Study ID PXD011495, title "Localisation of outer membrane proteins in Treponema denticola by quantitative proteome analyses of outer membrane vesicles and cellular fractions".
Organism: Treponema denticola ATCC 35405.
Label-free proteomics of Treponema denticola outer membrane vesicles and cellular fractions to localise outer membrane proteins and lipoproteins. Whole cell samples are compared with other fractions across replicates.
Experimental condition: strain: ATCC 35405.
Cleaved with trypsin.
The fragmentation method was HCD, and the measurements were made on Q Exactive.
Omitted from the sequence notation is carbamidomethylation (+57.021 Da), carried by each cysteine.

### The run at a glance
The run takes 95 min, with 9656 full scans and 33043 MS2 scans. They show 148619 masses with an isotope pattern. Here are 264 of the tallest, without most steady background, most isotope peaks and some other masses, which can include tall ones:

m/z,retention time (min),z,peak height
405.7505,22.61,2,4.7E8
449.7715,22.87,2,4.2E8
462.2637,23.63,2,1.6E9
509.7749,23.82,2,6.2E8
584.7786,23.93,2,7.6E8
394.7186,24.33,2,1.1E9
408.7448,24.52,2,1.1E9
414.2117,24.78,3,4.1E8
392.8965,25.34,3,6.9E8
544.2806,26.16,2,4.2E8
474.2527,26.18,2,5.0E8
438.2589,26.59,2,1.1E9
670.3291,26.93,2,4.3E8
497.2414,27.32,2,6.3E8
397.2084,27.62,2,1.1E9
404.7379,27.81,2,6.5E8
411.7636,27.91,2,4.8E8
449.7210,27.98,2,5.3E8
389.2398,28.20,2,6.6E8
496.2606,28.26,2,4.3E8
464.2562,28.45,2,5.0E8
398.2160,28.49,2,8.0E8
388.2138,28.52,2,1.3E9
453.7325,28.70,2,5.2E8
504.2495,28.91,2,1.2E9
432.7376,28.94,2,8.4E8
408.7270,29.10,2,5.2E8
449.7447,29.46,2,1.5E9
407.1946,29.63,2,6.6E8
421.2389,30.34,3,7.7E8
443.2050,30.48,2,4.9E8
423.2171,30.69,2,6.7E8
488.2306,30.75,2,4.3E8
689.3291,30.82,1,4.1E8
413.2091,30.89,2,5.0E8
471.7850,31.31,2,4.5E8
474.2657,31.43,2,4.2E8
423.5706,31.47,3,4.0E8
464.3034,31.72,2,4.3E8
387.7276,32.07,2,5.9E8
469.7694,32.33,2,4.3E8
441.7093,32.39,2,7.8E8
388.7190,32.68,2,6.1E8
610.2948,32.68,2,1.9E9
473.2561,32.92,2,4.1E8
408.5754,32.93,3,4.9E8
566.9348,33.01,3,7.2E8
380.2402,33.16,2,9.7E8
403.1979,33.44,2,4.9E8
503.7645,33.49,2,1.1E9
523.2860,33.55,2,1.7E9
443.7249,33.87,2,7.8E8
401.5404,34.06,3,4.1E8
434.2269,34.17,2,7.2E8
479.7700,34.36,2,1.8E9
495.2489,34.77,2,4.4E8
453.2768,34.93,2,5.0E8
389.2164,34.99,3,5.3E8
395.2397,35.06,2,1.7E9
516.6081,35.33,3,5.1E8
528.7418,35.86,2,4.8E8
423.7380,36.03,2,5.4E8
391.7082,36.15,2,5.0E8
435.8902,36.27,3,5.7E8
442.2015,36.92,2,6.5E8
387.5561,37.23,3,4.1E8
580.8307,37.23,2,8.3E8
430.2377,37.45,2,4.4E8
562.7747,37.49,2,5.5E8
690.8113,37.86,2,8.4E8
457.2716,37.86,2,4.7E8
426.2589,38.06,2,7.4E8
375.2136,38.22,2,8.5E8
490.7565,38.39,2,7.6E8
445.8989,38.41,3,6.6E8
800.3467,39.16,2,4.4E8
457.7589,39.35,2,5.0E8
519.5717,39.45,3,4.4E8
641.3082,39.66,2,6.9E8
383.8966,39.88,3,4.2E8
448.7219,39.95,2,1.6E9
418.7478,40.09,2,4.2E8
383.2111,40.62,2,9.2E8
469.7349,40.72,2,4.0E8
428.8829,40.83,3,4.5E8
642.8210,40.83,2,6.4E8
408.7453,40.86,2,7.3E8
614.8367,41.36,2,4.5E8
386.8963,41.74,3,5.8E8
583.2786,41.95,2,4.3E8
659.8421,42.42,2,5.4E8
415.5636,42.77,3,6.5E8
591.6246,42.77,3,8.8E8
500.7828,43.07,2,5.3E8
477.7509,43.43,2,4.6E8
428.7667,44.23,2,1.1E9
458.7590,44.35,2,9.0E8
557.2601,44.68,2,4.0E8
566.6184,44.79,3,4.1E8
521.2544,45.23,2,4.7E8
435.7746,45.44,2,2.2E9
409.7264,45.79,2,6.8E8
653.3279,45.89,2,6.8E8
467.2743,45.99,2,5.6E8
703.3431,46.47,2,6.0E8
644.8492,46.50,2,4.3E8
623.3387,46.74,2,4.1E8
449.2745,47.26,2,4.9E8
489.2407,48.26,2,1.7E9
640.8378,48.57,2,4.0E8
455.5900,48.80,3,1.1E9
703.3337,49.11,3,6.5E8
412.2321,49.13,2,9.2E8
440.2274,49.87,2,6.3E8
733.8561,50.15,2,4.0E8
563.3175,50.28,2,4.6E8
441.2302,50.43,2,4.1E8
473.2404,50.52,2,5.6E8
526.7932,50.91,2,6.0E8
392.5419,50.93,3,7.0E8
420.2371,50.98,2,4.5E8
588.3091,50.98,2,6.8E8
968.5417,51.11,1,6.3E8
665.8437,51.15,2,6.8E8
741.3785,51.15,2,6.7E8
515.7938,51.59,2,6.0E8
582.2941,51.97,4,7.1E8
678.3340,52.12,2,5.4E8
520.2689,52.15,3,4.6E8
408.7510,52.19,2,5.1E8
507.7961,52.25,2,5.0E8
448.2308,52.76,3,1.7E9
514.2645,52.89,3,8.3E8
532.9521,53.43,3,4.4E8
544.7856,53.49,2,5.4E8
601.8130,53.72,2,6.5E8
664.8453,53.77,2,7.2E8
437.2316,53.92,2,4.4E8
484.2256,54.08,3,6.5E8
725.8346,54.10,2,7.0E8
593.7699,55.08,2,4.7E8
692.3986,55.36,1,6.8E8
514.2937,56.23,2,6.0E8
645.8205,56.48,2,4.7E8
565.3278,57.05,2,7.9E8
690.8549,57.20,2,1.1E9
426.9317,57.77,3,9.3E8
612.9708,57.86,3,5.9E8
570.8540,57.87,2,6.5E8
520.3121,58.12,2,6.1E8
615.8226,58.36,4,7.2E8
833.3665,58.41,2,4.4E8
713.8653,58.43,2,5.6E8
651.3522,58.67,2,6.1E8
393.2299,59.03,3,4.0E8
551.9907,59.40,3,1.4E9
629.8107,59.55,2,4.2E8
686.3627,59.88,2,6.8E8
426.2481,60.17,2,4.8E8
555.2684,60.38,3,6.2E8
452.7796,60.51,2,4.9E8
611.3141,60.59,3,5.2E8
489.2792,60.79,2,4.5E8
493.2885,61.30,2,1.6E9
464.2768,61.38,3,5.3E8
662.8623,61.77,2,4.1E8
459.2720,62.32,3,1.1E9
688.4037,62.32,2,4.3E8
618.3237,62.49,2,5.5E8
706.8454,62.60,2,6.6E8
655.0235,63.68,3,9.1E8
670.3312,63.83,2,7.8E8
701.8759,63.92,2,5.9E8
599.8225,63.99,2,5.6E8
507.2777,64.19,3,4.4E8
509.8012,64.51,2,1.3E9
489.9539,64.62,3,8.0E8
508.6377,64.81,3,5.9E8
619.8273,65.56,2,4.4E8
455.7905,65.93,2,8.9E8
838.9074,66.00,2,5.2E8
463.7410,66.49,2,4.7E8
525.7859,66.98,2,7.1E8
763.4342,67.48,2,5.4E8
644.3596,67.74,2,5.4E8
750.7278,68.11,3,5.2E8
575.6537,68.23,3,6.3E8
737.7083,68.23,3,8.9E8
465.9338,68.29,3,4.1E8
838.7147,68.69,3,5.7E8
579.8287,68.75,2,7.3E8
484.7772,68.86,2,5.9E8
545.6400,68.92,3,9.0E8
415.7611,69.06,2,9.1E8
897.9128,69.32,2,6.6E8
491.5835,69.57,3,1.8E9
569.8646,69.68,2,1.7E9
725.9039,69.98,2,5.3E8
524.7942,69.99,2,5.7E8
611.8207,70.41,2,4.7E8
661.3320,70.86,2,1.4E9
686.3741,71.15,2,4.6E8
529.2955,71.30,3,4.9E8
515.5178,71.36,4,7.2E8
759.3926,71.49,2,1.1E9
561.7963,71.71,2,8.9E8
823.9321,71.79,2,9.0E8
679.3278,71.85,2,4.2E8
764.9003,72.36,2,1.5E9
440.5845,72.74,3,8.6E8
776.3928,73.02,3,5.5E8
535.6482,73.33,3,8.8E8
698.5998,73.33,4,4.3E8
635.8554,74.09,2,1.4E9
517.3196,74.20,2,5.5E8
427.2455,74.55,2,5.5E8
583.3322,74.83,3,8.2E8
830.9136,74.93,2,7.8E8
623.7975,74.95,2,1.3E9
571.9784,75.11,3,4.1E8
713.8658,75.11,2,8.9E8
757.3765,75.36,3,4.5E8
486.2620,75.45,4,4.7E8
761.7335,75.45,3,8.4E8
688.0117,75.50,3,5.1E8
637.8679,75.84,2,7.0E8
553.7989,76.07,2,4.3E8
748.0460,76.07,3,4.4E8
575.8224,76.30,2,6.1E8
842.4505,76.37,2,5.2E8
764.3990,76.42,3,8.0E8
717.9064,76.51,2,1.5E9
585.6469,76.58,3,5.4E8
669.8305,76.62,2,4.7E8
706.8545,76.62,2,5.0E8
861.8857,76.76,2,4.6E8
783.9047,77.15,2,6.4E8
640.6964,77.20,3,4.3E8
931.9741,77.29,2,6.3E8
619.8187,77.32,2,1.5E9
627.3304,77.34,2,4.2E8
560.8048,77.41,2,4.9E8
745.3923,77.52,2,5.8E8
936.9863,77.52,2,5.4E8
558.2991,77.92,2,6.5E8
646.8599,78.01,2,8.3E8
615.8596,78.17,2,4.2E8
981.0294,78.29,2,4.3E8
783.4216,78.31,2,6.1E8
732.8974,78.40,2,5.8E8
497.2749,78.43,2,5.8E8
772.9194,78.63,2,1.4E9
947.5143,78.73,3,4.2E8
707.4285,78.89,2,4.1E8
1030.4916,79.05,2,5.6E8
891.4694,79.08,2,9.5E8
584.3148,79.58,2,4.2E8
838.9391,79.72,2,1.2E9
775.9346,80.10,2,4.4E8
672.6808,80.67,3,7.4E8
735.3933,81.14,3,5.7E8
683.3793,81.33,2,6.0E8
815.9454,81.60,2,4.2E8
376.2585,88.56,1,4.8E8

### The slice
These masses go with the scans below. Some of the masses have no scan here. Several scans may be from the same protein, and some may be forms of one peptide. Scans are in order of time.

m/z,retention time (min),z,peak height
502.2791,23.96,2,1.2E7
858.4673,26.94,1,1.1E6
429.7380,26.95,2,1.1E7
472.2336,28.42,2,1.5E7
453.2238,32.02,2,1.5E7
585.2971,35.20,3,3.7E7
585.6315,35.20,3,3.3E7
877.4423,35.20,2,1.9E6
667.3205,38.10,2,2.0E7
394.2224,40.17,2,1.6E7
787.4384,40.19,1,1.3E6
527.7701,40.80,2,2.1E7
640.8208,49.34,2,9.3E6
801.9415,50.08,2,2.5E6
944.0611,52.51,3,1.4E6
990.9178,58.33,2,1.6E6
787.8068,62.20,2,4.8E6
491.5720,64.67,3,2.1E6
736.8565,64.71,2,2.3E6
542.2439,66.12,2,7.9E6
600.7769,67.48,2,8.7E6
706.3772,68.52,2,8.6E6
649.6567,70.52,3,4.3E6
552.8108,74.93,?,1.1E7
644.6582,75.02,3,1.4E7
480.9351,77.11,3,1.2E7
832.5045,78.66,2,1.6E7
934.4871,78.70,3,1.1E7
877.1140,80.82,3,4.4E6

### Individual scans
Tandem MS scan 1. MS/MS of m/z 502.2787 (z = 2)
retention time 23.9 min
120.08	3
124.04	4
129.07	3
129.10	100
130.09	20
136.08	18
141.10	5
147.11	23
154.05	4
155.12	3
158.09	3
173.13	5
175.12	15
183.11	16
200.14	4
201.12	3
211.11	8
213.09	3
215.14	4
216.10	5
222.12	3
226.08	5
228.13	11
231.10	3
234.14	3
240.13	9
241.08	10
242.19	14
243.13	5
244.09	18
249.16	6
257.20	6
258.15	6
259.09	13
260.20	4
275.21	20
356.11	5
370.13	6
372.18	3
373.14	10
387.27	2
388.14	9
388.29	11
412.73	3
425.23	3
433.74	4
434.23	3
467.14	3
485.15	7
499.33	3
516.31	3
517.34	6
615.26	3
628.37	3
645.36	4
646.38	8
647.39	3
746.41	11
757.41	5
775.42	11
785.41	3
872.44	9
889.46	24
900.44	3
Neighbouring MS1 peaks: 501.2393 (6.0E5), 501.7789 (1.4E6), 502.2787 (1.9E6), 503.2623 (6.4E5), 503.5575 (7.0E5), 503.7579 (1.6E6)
Possible sequences:
1. INEEELKK with an M+1 precursor	almost certain
Peak labels: 147.11 -> y1 | 275.21 -> y2 | 388.29 -> y3 | 517.34 -> y4 | 646.38 -> y5 | 775.42 -> y6 | 889.46 -> y7 | 228.13 -> b2 | 615.26 -> b5 | 129.10 -> y1-H2O | 130.09 -> y1-NH3 | 257.20 -> y2-H2O | 499.33 -> y4-H2O | 628.37 -> y5-H2O | 757.41 -> y6-H2O | 872.44 -> y7-NH3 | 211.11 -> b2-NH3 | 200.14 -> a2 | 370.13 -> int EEE-H2O | 372.18 -> int EEL | 373.14 -> int NEE | 388.14 -> int EEE

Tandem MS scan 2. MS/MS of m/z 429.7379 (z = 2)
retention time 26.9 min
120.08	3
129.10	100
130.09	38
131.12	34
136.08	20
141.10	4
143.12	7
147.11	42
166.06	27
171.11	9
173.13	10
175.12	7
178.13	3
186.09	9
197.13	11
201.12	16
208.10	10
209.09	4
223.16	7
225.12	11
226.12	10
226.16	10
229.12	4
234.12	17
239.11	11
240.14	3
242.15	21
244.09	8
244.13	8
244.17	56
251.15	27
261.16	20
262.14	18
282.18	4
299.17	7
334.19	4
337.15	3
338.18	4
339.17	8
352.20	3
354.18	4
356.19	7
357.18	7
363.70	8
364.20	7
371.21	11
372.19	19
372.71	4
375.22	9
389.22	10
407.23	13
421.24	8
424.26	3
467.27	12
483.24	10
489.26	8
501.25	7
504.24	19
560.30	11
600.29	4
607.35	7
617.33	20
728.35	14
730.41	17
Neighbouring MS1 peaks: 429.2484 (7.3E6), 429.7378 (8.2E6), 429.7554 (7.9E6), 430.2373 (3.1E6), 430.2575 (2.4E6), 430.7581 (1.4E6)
Possible sequences:
1. LQLDQNK	highly likely
Peak labels: 147.11 -> y1 | 261.16 -> y2 | 389.22 -> y3 | 504.24 -> y4 | 617.33 -> y5 | 242.15 -> b2 | 129.10 -> y1-H2O | 130.09 -> y1-NH3 | 244.13 -> y2-NH3 | 371.21 -> y3-H2O | 372.19 -> y3-NH3 | 728.35 -> y6-NH3 | 225.12 -> b2-NH3 | 357.18 -> int QLD
Probable co-eluting peptide: KGLANLDK/2 at m/z 429.76, with 262.14 -> y2 | 375.22 -> y3 | 489.26 -> y4 | 560.30 -> y5 | 730.41 -> y7

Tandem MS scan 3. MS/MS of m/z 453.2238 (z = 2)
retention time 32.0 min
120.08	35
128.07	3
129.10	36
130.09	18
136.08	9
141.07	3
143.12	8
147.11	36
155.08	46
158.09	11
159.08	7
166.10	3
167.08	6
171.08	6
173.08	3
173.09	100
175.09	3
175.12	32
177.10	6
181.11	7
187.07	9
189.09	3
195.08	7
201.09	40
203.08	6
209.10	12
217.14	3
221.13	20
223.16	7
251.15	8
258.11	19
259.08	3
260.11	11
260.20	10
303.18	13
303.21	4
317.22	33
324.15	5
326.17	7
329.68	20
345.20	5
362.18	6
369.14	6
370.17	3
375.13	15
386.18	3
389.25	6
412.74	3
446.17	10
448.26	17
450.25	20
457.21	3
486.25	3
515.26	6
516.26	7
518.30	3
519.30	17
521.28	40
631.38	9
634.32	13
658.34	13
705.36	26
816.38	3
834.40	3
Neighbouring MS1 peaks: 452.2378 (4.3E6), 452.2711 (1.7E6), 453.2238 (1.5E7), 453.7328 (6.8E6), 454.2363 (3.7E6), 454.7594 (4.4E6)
Possible sequences:
1. AEADAMGIK	almost certain
Peak labels: 147.11 -> y1 | 260.20 -> y2 | 317.22 -> y3 | 448.26 -> y4 | 519.30 -> y5 | 634.32 -> y6 | 705.36 -> y7 | 834.40 -> y8 | 201.09 -> b2 | 129.10 -> y1-H2O | 130.09 -> y1-NH3 | 369.14 -> b4-H2O | 173.09 -> a2 | 258.11 -> int ADA | 260.11 -> int AMG | 375.13 -> int DAMG

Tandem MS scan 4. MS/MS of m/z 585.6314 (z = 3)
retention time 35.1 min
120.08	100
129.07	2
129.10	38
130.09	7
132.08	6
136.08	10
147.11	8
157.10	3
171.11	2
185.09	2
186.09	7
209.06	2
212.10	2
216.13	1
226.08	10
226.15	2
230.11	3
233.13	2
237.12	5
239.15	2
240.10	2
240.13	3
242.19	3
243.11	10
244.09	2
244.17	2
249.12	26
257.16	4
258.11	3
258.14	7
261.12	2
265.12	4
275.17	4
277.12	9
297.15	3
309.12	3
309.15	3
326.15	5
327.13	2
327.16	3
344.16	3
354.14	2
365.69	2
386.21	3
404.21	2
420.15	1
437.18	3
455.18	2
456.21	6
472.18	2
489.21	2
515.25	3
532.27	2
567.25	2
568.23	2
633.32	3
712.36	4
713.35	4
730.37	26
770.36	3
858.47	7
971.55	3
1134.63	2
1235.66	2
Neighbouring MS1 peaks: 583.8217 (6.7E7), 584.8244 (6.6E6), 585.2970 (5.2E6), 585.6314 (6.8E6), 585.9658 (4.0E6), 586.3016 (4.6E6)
Possible sequences:
1. FENQTYLKPTQEQK with an M+1 precursor	almost certain
Peak labels: 147.11 -> y1 | 275.17 -> y2 | 404.21 -> y3 | 532.27 -> y4 | 633.32 -> y5 | 730.37 -> y6 | 365.69 -> y6++ | 858.47 -> y7 | 971.55 -> y8 | 1134.63 -> y9 | 1235.66 -> y10 | 277.12 -> b2 | 129.10 -> y1-H2O | 130.09 -> y1-NH3 | 257.16 -> y2-H2O | 258.14 -> y2-NH3 | 386.21 -> y3-H2O | 515.25 -> y4-NH3 | 712.36 -> y6-H2O | 713.35 -> y6-NH3 | 249.12 -> a2 | 212.10 -> int QT-H2O | 226.08 -> int EN-H2O | 226.15 -> int KP | 230.11 -> int QT | 237.12 -> int TY-CO | 240.10 -> int QE-H2O | 242.19 -> int LK | 243.11 -> int NQ | 244.09 -> int EN | 258.11 -> int QE | 265.12 -> int TY | 309.15 -> int PTQ-H2O | 326.15 -> int NQT-H2O | 327.16 -> int PTQ | 344.16 -> int NQT | 456.21 -> int PTQE | 120.08 -> imm. F | 136.08 -> imm. Y

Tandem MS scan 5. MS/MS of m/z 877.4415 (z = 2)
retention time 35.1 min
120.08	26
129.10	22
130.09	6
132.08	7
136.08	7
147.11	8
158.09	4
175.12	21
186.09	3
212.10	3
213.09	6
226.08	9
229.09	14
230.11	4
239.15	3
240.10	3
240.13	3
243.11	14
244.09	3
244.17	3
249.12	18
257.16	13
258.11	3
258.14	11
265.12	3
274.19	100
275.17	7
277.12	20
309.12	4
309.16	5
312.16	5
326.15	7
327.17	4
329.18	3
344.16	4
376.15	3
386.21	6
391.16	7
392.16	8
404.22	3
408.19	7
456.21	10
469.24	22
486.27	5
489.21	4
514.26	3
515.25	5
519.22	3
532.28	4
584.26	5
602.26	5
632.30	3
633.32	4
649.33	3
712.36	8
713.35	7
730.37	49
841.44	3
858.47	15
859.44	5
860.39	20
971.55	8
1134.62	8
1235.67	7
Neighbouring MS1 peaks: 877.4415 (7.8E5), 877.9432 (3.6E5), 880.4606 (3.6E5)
Possible sequences:
1. FENQTYLKPTQEQK	almost certain
Peak labels: 147.11 -> y1 | 275.17 -> y2 | 404.22 -> y3 | 532.28 -> y4 | 633.32 -> y5 | 730.37 -> y6 | 858.47 -> y7 | 971.55 -> y8 | 1134.62 -> y9 | 1235.67 -> y10 | 277.12 -> b2 | 391.16 -> b3 | 519.22 -> b4 | 129.10 -> y1-H2O | 130.09 -> y1-NH3 | 257.16 -> y2-H2O | 258.14 -> y2-NH3 | 386.21 -> y3-H2O | 514.26 -> y4-H2O | 515.25 -> y4-NH3 | 712.36 -> y6-H2O | 713.35 -> y6-NH3 | 841.44 -> y7-NH3 | 602.26 -> b5-H2O | 249.12 -> a2 | 212.10 -> int QT-H2O | 226.08 -> int EN-H2O | 230.11 -> int QT | 240.10 -> int QE-H2O | 243.11 -> int NQ | 244.09 -> int EN | 258.11 -> int QE | 265.12 -> int TY | 309.16 -> int PTQ-H2O | 326.15 -> int NQT-H2O | 327.17 -> int PTQ | 344.16 -> int NQT | 456.21 -> int PTQE | 120.08 -> imm. F | 136.08 -> imm. Y

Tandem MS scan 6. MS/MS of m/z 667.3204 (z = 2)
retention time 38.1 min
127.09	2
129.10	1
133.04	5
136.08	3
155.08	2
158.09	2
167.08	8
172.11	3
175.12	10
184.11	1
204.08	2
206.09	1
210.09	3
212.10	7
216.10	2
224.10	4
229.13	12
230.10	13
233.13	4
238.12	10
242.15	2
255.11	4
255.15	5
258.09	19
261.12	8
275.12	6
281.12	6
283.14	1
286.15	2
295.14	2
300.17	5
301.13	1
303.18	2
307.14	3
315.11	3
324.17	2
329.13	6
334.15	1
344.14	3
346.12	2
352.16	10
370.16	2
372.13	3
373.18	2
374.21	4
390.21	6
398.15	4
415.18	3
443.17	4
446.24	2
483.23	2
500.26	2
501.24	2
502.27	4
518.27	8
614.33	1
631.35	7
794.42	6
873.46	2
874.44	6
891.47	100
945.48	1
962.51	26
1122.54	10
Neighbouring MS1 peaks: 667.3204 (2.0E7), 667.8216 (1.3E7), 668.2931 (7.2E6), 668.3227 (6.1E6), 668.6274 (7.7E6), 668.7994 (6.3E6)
Possible sequences:
1. GGPCAPYIQSQR	almost certain
Peak labels: 175.12 -> y1 | 303.18 -> y2 | 390.21 -> y3 | 518.27 -> y4 | 631.35 -> y5 | 794.42 -> y6 | 891.47 -> y7 | 446.24 -> y7++ | 962.51 -> y8 | 1122.54 -> y9 | 212.10 -> b3 | 372.13 -> b4 | 443.17 -> b5 | 158.09 -> y1-NH3 | 286.15 -> y2-NH3 | 373.18 -> y3-NH3 | 500.26 -> y4-H2O | 501.24 -> y4-NH3 | 614.33 -> y5-NH3 | 873.46 -> y7-H2O | 874.44 -> y7-NH3 | 945.48 -> y8-NH3 | 184.11 -> a3 | 415.18 -> a5 | 127.09 -> int GP-CO | 155.08 -> int GP | 216.10 -> int QS | 230.10 -> int PC-CO | 233.13 -> int PY-CO | 242.15 -> int IQ | 258.09 -> int PC | 261.12 -> int PY | 315.11 -> int GPC | 329.13 -> int PCA | 374.21 -> int PYI | 502.27 -> int PYIQ | 133.04 -> imm. C(cam) | 136.08 -> imm. Y

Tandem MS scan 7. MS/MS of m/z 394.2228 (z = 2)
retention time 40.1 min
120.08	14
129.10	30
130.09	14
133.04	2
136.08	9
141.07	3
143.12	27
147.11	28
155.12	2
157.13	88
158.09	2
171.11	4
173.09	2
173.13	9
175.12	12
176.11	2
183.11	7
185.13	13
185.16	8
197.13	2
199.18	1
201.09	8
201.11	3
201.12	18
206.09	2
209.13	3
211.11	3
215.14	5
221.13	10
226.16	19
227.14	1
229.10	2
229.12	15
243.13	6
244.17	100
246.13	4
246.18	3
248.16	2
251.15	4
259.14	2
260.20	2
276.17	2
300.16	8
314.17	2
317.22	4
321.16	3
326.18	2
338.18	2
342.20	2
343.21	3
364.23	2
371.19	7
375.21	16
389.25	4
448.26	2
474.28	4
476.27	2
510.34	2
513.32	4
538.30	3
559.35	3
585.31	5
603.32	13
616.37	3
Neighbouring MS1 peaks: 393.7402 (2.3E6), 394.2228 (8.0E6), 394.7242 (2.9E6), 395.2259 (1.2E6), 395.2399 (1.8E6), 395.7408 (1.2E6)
Possible sequences:
1. AIEVMPK	almost certain
Peak labels: 147.11 -> y1 | 244.17 -> y2 | 375.21 -> y3 | 474.28 -> y4 | 603.32 -> y5 | 185.13 -> b2 | 314.17 -> b3 | 129.10 -> y1-H2O | 130.09 -> y1-NH3 | 226.16 -> y2-H2O | 227.14 -> y2-NH3 | 585.31 -> y5-H2O | 157.13 -> a2 | 201.11 -> int MP-CO | 201.12 -> int EV-CO | 211.11 -> int EV-H2O | 215.14 -> int IE-CO | 229.10 -> int MP | 229.12 -> int EV | 243.13 -> int IE | 342.20 -> int IEV

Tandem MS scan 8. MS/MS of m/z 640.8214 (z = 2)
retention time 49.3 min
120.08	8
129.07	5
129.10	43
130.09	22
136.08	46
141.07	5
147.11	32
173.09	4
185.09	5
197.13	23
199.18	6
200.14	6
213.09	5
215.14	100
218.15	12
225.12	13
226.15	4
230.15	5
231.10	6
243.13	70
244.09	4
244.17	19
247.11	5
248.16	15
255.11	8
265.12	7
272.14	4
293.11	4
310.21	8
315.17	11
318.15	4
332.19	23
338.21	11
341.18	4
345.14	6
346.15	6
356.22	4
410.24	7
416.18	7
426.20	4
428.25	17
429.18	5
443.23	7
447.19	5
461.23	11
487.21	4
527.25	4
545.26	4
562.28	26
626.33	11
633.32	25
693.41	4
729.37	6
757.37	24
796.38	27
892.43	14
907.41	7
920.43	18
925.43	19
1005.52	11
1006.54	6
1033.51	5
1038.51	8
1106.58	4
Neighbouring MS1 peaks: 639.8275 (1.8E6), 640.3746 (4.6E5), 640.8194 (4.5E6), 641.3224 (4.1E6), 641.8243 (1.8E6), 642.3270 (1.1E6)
Possible sequences:
1. ELIEYATENAK	almost certain
Peak labels: 147.11 -> y1 | 218.15 -> y2 | 332.19 -> y3 | 461.23 -> y4 | 562.28 -> y5 | 633.32 -> y6 | 796.38 -> y7 | 925.43 -> y8 | 1038.51 -> y9 | 243.13 -> b2 | 356.22 -> b3 | 129.10 -> y1-H2O | 130.09 -> y1-NH3 | 200.14 -> y2-H2O | 315.17 -> y3-NH3 | 443.23 -> y4-H2O | 545.26 -> y5-NH3 | 907.41 -> y8-H2O | 225.12 -> b2-H2O | 338.21 -> b3-H2O | 215.14 -> a2 | 173.09 -> int AT | 213.09 -> int TE-H2O | 231.10 -> int TE | 244.09 -> int EN | 265.12 -> int EY-CO | 293.11 -> int EY | 345.14 -> int TEN | 416.18 -> int ATEN | 136.08 -> imm. Y
Probable co-eluting peptide: DRPSAVMYLTK/2 at m/z 640.84, with 248.16 -> y2 | 272.14 -> b2 | 626.33 -> b6 | 757.37 -> b7 | 920.43 -> b8 | 1033.51 -> b9

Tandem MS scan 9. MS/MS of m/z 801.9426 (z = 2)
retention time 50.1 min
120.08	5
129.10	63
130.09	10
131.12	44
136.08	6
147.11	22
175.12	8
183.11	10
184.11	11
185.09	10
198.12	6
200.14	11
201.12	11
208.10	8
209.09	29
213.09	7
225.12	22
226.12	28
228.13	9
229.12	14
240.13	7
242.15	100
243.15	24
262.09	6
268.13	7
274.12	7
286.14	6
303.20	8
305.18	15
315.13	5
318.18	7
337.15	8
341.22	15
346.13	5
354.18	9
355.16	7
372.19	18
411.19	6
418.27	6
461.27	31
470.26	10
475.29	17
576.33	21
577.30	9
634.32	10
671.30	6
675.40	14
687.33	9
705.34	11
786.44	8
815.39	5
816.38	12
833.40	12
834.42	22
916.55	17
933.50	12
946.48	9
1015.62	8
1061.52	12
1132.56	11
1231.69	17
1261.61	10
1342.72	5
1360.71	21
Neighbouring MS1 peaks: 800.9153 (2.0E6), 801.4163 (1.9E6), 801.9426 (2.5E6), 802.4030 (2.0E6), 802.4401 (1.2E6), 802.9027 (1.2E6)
Possible sequences:
1. NKESEVIQVTGLGTK	almost certain
Peak labels: 147.11 -> y1 | 305.18 -> y3 | 418.27 -> y4 | 475.29 -> y5 | 675.40 -> y7 | 916.55 -> y9 | 1015.62 -> y10 | 1231.69 -> y12 | 372.19 -> b3 | 687.33 -> b6 | 129.10 -> y1-H2O | 130.09 -> y1-NH3 | 786.44 -> y8-NH3 | 1342.72 -> y13-H2O | 226.12 -> b2-NH3 | 354.18 -> b3-H2O | 355.16 -> b3-NH3 | 228.13 -> int GLG | 341.22 -> int VIQ | 346.13 -> int ESE | 470.26 -> int EVIQ

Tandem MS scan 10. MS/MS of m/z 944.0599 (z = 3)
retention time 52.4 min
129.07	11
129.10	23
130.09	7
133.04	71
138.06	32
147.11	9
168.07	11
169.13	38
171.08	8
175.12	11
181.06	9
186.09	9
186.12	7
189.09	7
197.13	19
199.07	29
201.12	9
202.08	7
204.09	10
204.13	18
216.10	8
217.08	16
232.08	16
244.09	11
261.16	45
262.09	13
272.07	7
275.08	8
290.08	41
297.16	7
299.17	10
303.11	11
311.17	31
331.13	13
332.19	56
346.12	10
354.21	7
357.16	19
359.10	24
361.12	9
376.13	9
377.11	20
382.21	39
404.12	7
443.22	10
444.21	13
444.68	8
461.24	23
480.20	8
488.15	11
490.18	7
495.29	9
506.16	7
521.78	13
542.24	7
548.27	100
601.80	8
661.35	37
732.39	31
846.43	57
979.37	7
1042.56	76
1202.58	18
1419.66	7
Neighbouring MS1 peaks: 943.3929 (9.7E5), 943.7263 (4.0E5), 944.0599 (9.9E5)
Possible sequences:
1. ISNECTNCAACESECPVNAISEAGGK with an M+2 precursor	almost certain
Peak labels: 147.11 -> y1 | 204.13 -> y2 | 261.16 -> y3 | 332.19 -> y4 | 461.24 -> y5 | 548.27 -> y6 | 661.35 -> y7 | 732.39 -> y8 | 846.43 -> y9 | 1042.56 -> y11 | 521.78 -> y11++ | 1202.58 -> y12 | 601.80 -> y12++ | 201.12 -> b2 | 444.21 -> b4 | 979.37 -> b8 | 129.10 -> y1-H2O | 130.09 -> y1-NH3 | 186.12 -> y2-H2O | 443.22 -> y5-H2O | 297.16 -> b3-H2O | 129.07 -> int AG | 169.13 -> int PV-CO | 186.09 -> int NA | 189.09 -> int ES-CO | 197.13 -> int PV | 199.07 -> int ES-H2O | 202.08 -> int SN | 216.10 -> int TN | 217.08 -> int ES | 232.08 -> int CA | 244.09 -> int NE | 262.09 -> int CT | 272.07 -> int EC-H2O | 275.08 -> int NC | 290.08 -> int EC | 299.17 -> int NAI | 303.11 -> int CAA | 311.17 -> int PVN | 331.13 -> int SNE | 346.12 -> int NCA | 357.16 -> int CPV | 359.10 -> int CES-H2O | 361.12 -> int ACE | 376.13 -> int CTN | 377.11 -> int CES | 382.21 -> int PVNA | 404.12 -> int NEC | 495.29 -> int PVNAI | 506.16 -> int CESE | 133.04 -> imm. C(cam)

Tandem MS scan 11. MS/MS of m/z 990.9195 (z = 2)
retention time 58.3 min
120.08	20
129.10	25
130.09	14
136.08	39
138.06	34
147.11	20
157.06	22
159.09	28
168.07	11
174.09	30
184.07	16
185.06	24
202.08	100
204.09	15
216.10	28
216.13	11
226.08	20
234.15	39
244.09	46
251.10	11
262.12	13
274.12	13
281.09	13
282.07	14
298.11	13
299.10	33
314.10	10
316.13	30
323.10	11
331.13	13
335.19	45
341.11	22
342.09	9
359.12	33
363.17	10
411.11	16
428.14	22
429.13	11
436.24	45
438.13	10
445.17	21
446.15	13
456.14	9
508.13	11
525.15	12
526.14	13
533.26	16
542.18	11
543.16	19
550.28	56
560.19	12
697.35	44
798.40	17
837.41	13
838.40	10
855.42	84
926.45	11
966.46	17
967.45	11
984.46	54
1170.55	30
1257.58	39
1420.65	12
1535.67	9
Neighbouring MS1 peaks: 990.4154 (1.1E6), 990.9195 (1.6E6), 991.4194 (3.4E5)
Possible sequences:
1. NSNEDYSWEGTFNTTSK with an M+1 precursor	almost certain
Peak labels: 147.11 -> y1 | 234.15 -> y2 | 335.19 -> y3 | 436.24 -> y4 | 550.28 -> y5 | 697.35 -> y6 | 798.40 -> y7 | 855.42 -> y8 | 984.46 -> y9 | 1170.55 -> y10 | 1257.58 -> y11 | 1420.65 -> y12 | 1535.67 -> y13 | 202.08 -> b2 | 316.13 -> b3 | 445.17 -> b4 | 560.19 -> b5 | 129.10 -> y1-H2O | 130.09 -> y1-NH3 | 216.13 -> y2-H2O | 533.26 -> y5-NH3 | 837.41 -> y8-H2O | 838.40 -> y8-NH3 | 966.46 -> y9-H2O | 184.07 -> b2-H2O | 185.06 -> b2-NH3 | 298.11 -> b3-H2O | 299.10 -> b3-NH3 | 428.14 -> b4-NH3 | 542.18 -> b5-H2O | 174.09 -> a2 | 216.10 -> int NT | 226.08 -> int NE-H2O | 244.09 -> int NE | 251.10 -> int YS | 262.12 -> int FN | 274.12 -> int SW | 331.13 -> int SNE | 341.11 -> int NED-H2O | 359.12 -> int NED | 363.17 -> int TFN | 120.08 -> imm. F | 136.08 -> imm. Y | 159.09 -> imm. W

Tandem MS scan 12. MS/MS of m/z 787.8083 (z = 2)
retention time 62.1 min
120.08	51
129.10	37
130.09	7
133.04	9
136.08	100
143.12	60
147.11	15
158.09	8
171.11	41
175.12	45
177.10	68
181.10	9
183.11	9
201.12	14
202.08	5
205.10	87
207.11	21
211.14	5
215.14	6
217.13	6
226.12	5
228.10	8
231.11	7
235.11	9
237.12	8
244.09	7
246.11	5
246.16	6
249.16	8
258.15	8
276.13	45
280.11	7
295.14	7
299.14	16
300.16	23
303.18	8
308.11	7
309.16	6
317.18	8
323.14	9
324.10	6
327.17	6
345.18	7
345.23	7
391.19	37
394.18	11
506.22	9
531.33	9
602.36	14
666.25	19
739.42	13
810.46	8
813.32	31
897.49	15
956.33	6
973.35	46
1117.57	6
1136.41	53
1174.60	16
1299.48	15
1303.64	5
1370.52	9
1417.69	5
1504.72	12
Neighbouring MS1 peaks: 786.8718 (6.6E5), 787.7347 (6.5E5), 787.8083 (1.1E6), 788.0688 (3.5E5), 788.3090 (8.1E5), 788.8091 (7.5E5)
Possible sequences:
1. GFAYYCFCDSER	almost certain
Peak labels: 175.12 -> y1 | 391.19 -> y3 | 506.22 -> y4 | 666.25 -> y5 | 813.32 -> y6 | 973.35 -> y7 | 1136.41 -> y8 | 1299.48 -> y9 | 1370.52 -> y10 | 205.10 -> b2 | 276.13 -> b3 | 158.09 -> y1-NH3 | 956.33 -> y7-NH3 | 177.10 -> a2 | 207.11 -> int AY-CO | 235.11 -> int AY | 280.11 -> int CF-CO | 308.11 -> int CF | 324.10 -> int YC | 120.08 -> imm. F | 133.04 -> imm. C(cam) | 136.08 -> imm. Y

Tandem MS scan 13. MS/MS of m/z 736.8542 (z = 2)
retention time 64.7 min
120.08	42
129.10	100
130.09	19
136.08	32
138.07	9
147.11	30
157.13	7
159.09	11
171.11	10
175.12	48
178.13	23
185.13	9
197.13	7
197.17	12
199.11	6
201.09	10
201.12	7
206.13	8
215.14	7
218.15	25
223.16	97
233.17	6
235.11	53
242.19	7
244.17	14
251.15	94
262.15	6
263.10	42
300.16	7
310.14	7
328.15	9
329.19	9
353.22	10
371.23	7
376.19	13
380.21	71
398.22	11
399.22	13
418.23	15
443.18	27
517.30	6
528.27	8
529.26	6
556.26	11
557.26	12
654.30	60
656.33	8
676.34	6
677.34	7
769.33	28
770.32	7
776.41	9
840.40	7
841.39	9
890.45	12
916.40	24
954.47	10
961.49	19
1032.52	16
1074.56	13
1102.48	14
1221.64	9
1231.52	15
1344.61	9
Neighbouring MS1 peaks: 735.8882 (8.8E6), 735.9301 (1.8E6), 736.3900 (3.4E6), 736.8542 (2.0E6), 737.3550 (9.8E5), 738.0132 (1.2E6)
Possible sequences:
1. KLEWFN[Deamidated]GQYMR	almost certain
Peak labels: 175.12 -> y1 | 654.30 -> y5 | 769.33 -> y6 | 916.40 -> y7 | 1102.48 -> y8 | 1231.52 -> y9 | 1344.61 -> y10 | 242.19 -> b2 | 371.23 -> b3 | 353.22 -> b3-H2O | 120.08 -> imm. F | 136.08 -> imm. Y | 159.09 -> imm. W

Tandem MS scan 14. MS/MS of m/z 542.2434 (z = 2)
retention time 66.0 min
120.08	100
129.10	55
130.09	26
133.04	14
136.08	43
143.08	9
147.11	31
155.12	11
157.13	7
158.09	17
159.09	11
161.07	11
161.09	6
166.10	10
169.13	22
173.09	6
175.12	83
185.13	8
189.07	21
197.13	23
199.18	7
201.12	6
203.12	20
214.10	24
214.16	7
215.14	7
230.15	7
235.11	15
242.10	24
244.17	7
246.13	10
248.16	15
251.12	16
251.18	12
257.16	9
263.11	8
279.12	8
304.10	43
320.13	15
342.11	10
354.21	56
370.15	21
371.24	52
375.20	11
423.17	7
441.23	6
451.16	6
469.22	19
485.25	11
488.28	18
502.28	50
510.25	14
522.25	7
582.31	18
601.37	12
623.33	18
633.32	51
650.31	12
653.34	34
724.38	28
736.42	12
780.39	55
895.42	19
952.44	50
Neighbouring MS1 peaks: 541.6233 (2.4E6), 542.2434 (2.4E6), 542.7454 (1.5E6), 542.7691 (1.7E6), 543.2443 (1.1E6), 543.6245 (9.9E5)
Possible sequences:
1. MGDFMMPVR	almost certain
Peak labels: 175.12 -> y1 | 371.24 -> y3 | 502.28 -> y4 | 633.32 -> y5 | 780.39 -> y6 | 895.42 -> y7 | 952.44 -> y8 | 189.07 -> b2 | 304.10 -> b3 | 451.16 -> b4 | 158.09 -> y1-NH3 | 257.16 -> y2-NH3 | 354.21 -> y3-NH3 | 485.25 -> y4-NH3 | 161.07 -> a2 | 423.17 -> a4 | 169.13 -> int PV-CO | 197.13 -> int PV | 251.12 -> int FM-CO | 279.12 -> int FM | 320.13 -> int GDF | 120.08 -> imm. F

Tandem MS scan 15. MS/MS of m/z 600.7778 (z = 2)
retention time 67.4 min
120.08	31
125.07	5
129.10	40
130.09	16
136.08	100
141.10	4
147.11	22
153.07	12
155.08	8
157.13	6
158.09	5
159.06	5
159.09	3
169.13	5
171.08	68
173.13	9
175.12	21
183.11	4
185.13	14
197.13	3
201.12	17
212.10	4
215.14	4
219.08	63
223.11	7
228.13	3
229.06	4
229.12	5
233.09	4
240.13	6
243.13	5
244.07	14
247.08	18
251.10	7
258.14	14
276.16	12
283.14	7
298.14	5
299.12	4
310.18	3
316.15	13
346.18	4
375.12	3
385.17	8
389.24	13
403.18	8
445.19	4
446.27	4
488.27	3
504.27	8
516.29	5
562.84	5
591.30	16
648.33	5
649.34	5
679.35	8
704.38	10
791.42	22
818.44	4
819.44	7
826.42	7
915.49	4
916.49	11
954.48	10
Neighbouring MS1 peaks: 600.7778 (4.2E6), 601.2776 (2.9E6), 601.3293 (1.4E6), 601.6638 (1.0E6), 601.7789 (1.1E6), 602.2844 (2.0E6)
Possible sequences:
1. DMYSLSDLEK	almost certain
Peak labels: 147.11 -> y1 | 276.16 -> y2 | 389.24 -> y3 | 504.27 -> y4 | 591.30 -> y5 | 704.38 -> y6 | 791.42 -> y7 | 954.48 -> y8 | 247.08 -> b2 | 129.10 -> y1-H2O | 130.09 -> y1-NH3 | 258.14 -> y2-H2O | 229.06 -> b2-H2O | 219.08 -> a2 | 173.13 -> int SL-CO | 183.11 -> int SL-H2O | 201.12 -> int SL | 215.14 -> int LE-CO | 223.11 -> int YS-CO | 229.12 -> int DL | 233.09 -> int YS-H2O | 243.13 -> int LE | 251.10 -> int YS | 298.14 -> int LSD-H2O | 316.15 -> int LSD | 403.18 -> int SLSD | 445.19 -> int SDLE | 136.08 -> imm. Y
Probable co-eluting peptide: LAVPGISDSLAR/2 at m/z 599.85, with 175.12 -> y1 | 185.13 -> b2 | 446.27 -> y4 | 648.33 -> y6 | 818.44 -> y8 | 915.49 -> y9

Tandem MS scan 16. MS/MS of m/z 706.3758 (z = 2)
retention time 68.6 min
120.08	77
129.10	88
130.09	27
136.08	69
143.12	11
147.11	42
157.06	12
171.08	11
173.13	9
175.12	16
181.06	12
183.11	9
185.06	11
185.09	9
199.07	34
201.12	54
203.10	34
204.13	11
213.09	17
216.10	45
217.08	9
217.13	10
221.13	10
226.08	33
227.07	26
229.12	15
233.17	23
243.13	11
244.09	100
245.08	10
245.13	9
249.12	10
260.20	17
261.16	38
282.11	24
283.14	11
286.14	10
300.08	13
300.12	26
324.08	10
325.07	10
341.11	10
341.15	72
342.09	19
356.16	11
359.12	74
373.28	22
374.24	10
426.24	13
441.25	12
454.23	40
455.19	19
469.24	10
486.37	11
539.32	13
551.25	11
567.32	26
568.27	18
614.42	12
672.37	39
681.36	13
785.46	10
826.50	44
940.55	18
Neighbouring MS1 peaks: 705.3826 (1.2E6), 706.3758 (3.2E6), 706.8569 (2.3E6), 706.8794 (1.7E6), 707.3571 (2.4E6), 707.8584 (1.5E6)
Possible sequences:
1. NEDINPDQILLK	almost certain
Peak labels: 147.11 -> y1 | 260.20 -> y2 | 373.28 -> y3 | 486.37 -> y4 | 614.42 -> y5 | 826.50 -> y7 | 940.55 -> y8 | 244.09 -> b2 | 359.12 -> b3 | 129.10 -> y1-H2O | 130.09 -> y1-NH3 | 226.08 -> b2-H2O | 227.07 -> b2-NH3 | 341.11 -> b3-H2O | 342.09 -> b3-NH3 | 216.10 -> a2 | 341.15 -> int PDQ | 454.23 -> int PDQI | 455.19 -> int NPDQ | 567.32 -> int PDQIL

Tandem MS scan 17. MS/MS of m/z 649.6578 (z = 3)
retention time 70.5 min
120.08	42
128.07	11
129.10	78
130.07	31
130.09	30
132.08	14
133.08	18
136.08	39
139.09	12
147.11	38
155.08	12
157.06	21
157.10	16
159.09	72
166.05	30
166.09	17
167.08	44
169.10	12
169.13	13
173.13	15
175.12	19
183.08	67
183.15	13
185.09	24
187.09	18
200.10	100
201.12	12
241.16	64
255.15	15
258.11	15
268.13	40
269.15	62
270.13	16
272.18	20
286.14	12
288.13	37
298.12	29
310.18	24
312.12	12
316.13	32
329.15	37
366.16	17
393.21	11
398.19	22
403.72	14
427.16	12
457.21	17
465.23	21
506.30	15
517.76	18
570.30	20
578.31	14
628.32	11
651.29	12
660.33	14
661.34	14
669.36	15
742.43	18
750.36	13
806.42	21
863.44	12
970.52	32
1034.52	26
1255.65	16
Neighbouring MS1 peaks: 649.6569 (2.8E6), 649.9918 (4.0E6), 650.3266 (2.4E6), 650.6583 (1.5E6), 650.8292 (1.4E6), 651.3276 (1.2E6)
Possible sequences:
1. AQEWLPSTPMHVIM[Oxidation]YK	almost certain
Peak labels: 147.11 -> y1 | 310.18 -> y2 | 457.21 -> y3 | 570.30 -> y4 | 669.36 -> y5 | 806.42 -> y6 | 403.72 -> y6++ | 1034.52 -> y8 | 517.76 -> y8++ | 660.33 -> y11++ | 200.10 -> b2 | 329.15 -> b3 | 129.10 -> y1-H2O | 130.09 -> y1-NH3 | 393.21 -> y3-CH4SO | 506.30 -> y4-CH4SO | 742.43 -> y6-CH4SO | 970.52 -> y8-CH4SO | 1255.65 -> y11-CH4SO | 183.08 -> b2-NH3 | 312.12 -> b3-NH3 | 628.32 -> precursor-CH4SO+++ | 268.13 -> int PST-H2O | 286.14 -> int PST | 366.16 -> int PMH | 465.23 -> int PMHV | 578.31 -> int PMHVI | 136.08 -> imm. Y | 159.09 -> imm. W

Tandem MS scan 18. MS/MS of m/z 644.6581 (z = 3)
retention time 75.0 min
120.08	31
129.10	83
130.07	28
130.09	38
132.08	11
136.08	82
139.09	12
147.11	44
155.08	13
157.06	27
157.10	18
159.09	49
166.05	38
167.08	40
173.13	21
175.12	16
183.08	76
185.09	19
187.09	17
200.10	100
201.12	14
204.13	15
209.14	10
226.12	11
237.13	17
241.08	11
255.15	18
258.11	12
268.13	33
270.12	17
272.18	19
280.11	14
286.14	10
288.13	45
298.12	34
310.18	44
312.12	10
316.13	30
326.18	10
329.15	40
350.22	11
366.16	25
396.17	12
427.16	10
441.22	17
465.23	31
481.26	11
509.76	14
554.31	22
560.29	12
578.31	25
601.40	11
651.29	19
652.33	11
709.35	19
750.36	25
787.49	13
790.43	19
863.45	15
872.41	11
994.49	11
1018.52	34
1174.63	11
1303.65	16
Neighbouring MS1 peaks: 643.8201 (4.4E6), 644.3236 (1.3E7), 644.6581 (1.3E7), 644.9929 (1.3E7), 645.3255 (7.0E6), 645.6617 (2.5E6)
Possible sequences:
1. AQEWLPSTPMHVIMYK with an M+1 precursor	almost certain
Peak labels: 147.11 -> y1 | 310.18 -> y2 | 441.22 -> y3 | 554.31 -> y4 | 790.43 -> y6 | 1018.52 -> y8 | 509.76 -> y8++ | 560.29 -> y9++ | 1303.65 -> y11 | 652.33 -> y11++ | 200.10 -> b2 | 329.15 -> b3 | 129.10 -> y1-H2O | 130.09 -> y1-NH3 | 183.08 -> b2-NH3 | 312.12 -> b3-NH3 | 268.13 -> int PST-H2O | 286.14 -> int PST | 350.22 -> int HVI | 366.16 -> int PMH | 465.23 -> int PMHV | 481.26 -> int MHVI | 578.31 -> int PMHVI | 651.29 -> int PSTPMH | 709.35 -> int PMHVIM | 136.08 -> imm. Y | 159.09 -> imm. W

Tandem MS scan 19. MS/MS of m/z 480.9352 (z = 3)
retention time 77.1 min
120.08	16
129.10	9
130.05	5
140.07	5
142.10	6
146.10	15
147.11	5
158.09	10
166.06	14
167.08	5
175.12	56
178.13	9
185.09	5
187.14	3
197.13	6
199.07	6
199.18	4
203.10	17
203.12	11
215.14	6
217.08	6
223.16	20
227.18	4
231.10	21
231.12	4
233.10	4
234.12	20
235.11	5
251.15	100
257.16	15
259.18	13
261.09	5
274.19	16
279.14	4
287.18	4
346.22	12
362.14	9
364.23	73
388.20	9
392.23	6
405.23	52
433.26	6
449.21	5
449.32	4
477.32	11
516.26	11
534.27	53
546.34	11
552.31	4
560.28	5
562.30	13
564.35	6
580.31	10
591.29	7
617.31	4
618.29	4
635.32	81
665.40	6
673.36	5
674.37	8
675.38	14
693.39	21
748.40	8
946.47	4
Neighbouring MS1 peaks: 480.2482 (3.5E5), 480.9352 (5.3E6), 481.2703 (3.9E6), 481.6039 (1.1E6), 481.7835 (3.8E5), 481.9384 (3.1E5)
Possible sequences:
1. LHLLSEITEMVR	almost certain
Peak labels: 175.12 -> y1 | 274.19 -> y2 | 405.23 -> y3 | 534.27 -> y4 | 635.32 -> y5 | 748.40 -> y6 | 251.15 -> b2 | 364.23 -> b3 | 477.32 -> b4 | 564.35 -> b5 | 693.39 -> b6 | 158.09 -> y1-NH3 | 257.16 -> y2-NH3 | 388.20 -> y3-NH3 | 516.26 -> y4-H2O | 617.31 -> y5-H2O | 618.29 -> y5-NH3 | 946.47 -> y8-H2O | 346.22 -> b3-H2O | 546.34 -> b5-H2O | 675.38 -> b6-H2O | 223.16 -> a2 | 449.32 -> a4 | 187.14 -> int IT-CO | 197.13 -> int IT-H2O | 199.07 -> int SE-H2O | 199.18 -> int LL-CO | 203.10 -> int TE-CO | 203.12 -> int MV-CO | 215.14 -> int IT | 217.08 -> int SE | 227.18 -> int LL | 231.10 -> int TE | 231.12 -> int MV | 233.10 -> int EM-CO | 261.09 -> int EM | 362.14 -> int TEM

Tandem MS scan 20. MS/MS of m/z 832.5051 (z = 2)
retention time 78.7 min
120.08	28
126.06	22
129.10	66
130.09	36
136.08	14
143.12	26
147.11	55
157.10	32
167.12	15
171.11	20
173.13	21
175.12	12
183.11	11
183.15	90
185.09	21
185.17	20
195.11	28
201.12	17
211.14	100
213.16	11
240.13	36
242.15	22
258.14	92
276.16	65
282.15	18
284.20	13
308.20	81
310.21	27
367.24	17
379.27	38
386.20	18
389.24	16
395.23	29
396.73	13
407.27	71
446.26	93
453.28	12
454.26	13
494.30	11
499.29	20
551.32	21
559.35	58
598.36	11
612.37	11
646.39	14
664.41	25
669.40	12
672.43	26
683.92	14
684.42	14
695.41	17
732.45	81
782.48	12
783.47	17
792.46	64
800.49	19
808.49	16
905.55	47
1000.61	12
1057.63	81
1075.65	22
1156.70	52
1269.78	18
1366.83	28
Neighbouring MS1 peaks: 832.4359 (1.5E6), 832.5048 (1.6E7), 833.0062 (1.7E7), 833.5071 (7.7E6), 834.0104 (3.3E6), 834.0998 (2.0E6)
Possible sequences:
1. ISPPLVGSIQILGIEK	almost certain
Peak labels: 147.11 -> y1 | 276.16 -> y2 | 389.24 -> y3 | 446.26 -> y4 | 559.35 -> y5 | 672.43 -> y6 | 800.49 -> y7 | 1000.61 -> y9 | 1057.63 -> y10 | 1156.70 -> y11 | 1269.78 -> y12 | 1366.83 -> y13 | 683.92 -> y13++ | 732.45 -> y14++ | 201.12 -> b2 | 395.23 -> b4 | 664.41 -> b7 | 129.10 -> y1-H2O | 130.09 -> y1-NH3 | 258.14 -> y2-H2O | 782.48 -> y7-H2O | 783.47 -> y7-NH3 | 183.11 -> b2-H2O | 646.39 -> b7-H2O | 173.13 -> a2 | 367.24 -> a4 | 143.12 -> int LG-CO | 157.10 -> int VG | 167.12 -> int PP-CO | 171.11 -> int LG | 183.15 -> int PL-CO | 185.09 -> int SP | 185.17 -> int LV-CO | 195.11 -> int PP | 211.14 -> int PL | 213.16 -> int LV | 242.15 -> int IQ | 282.15 -> int SPP | 284.20 -> int ILG | 308.20 -> int PPL | 310.21 -> int PLV | 386.20 -> int GSIQ | 407.27 -> int PPLV | 454.26 -> int PLVGS | 551.32 -> int PPLVGS | 684.42 -> y13++ isotope

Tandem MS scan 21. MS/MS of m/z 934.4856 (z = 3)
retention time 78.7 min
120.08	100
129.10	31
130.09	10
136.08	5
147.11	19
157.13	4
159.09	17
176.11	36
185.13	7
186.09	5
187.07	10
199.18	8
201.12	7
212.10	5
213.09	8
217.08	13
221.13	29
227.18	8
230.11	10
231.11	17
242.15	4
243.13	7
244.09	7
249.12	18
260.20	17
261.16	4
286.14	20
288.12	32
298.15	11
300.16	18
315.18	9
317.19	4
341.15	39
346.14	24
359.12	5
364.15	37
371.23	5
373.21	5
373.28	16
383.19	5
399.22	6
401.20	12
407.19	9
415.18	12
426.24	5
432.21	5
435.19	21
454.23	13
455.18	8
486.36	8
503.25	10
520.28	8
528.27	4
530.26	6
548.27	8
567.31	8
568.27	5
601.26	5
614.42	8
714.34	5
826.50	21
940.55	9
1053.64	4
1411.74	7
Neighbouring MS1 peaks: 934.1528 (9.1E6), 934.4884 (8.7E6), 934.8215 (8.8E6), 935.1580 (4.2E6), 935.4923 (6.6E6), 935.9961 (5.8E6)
Possible sequences:
1. FTDALLGDIEWKNEDINPDQILLK with an M+1 precursor	almost certain
Peak labels: 147.11 -> y1 | 260.20 -> y2 | 373.28 -> y3 | 486.36 -> y4 | 614.42 -> y5 | 826.50 -> y7 | 940.55 -> y8 | 1053.64 -> y9 | 1411.74 -> y12 | 249.12 -> b2 | 364.15 -> b3 | 435.19 -> b4 | 548.27 -> b5 | 129.10 -> y1-H2O | 130.09 -> y1-NH3 | 231.11 -> b2-H2O | 346.14 -> b3-H2O | 530.26 -> b5-H2O | 221.13 -> a2 | 407.19 -> a4 | 520.28 -> a5 | 157.13 -> int AL-CO | 185.13 -> int AL | 187.07 -> int DA | 199.18 -> int LL-CO | 212.10 -> int NP | 213.09 -> int PD | 217.08 -> int TD | 227.18 -> int LL | 242.15 -> int QI | 243.13 -> int IE | 244.09 -> int NE | 286.14 -> int LGD | 288.12 -> int TDA | 300.16 -> int DAL | 315.18 -> int WK | 341.15 -> int PDQ | 359.12 -> int NED | 399.22 -> int LLGD | 401.20 -> int TDAL | 415.18 -> int GDIE | 454.23 -> int PDQI | 567.31 -> int PDQIL | 120.08 -> imm. F | 159.09 -> imm. W

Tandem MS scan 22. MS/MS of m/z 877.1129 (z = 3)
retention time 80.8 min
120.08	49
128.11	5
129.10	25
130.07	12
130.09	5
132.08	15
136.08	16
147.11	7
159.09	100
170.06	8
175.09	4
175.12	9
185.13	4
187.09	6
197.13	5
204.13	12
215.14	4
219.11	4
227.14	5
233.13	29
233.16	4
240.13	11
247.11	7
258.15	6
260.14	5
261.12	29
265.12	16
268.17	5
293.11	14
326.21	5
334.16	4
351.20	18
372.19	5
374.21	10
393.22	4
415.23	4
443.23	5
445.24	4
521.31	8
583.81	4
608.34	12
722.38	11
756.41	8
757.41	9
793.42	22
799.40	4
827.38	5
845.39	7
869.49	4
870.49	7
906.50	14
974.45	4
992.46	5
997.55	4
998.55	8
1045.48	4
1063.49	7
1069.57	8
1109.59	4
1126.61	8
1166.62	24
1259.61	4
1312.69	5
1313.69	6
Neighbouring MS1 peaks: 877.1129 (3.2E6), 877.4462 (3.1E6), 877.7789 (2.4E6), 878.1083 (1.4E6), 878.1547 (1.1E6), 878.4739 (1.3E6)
Possible sequences:
1. EKTDEELFALTWPYIANSGLFGK	almost certain
Peak labels: 147.11 -> y1 | 204.13 -> y2 | 351.20 -> y3 | 521.31 -> y5 | 608.34 -> y6 | 722.38 -> y7 | 793.42 -> y8 | 906.50 -> y9 | 1069.57 -> y10 | 1166.62 -> y11 | 583.81 -> y11++ | 258.15 -> b2 | 845.39 -> b7 | 992.46 -> b8 | 1063.49 -> b9 | 129.10 -> y1-H2O | 130.09 -> y1-NH3 | 445.24 -> y9-NH3++ | 240.13 -> b2-H2O | 827.38 -> b7-H2O | 974.45 -> b8-H2O | 1045.48 -> b9-H2O | 1259.61 -> b11-H2O | 185.13 -> int AL | 197.13 -> int LT-H2O | 215.14 -> int LT | 219.11 -> int FA | 233.13 -> int PY-CO | 261.12 -> int PY | 372.19 -> int NSGL | 374.21 -> int PYI | 120.08 -> imm. F | 136.08 -> imm. Y | 159.09 -> imm. W

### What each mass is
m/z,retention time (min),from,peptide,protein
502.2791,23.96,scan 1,INEEELKK with an M+1 precursor,gltX
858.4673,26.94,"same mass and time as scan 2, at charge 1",LQLDQNK,SIMPL domain-containing protein (Q73LN0)
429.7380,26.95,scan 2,LQLDQNK,SIMPL domain-containing protein (Q73LN0)
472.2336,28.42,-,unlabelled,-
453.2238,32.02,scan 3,AEADAMGIK,gltX
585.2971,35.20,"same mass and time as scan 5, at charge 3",FENQTYLKPTQEQK,gltX
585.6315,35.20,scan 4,FENQTYLKPTQEQK with an M+1 precursor,gltX
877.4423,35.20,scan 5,FENQTYLKPTQEQK,gltX
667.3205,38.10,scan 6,GGPCAPYIQSQR,gltX
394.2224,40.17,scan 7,AIEVMPK,gltX
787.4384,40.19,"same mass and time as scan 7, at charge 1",AIEVMPK,gltX
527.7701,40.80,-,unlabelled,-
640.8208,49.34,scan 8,ELIEYATENAK,SIMPL domain-containing protein (Q73LN0)
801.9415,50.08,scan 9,NKESEVIQVTGLGTK,SIMPL domain-containing protein (Q73LN0)
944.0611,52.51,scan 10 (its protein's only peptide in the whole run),ISNECTNCAACESECPVNAISEAGGK with an M+2 precursor,"Ferredoxin, 2(4Fe-4S) (Q73LX6) (rests on one peptide)"
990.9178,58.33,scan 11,NSNEDYSWEGTFNTTSK with an M+1 precursor,SIMPL domain-containing protein (Q73LN0)
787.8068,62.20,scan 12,GFAYYCFCDSER,gltX
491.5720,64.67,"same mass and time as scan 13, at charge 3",KLEWFN[Deamidated]GQYMR,gltX
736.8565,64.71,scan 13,KLEWFN[Deamidated]GQYMR,gltX
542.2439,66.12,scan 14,MGDFMMPVR,gltX
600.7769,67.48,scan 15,DMYSLSDLEK,gltX
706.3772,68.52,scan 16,NEDINPDQILLK,gltX
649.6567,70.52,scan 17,AQEWLPSTPMHVIM[Oxidation]YK,gltX
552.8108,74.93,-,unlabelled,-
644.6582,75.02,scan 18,AQEWLPSTPMHVIMYK with an M+1 precursor,gltX
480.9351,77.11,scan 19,LHLLSEITEMVR,gltX
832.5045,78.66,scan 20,ISPPLVGSIQILGIEK,gltX
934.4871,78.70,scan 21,FTDALLGDIEWKNEDINPDQILLK with an M+1 precursor,gltX
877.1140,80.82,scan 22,EKTDEELFALTWPYIANSGLFGK,gltX

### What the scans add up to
- Scans 1, 3, 4, 5, 6, 7, 12, 13, 14, 15, 16, 17, 18, 19, 20, 21 and 22: 15 peptides of Glutamate--tRNA ligase (gltX, Q73R87). These scans cover residues 75-86, 101-112, 165-188, 214-229, 290-299, 317-358, 363-376, 390-401, 432-438, 453-470 and 478-493 of its 506 residues.
- Scans 2, 8, 9 and 11: 4 peptides of SIMPL domain-containing protein (TDE_1796, Q73LN0). These scans cover residues 36-50, 77-83, 177-187 and 218-234 of its 249 residues.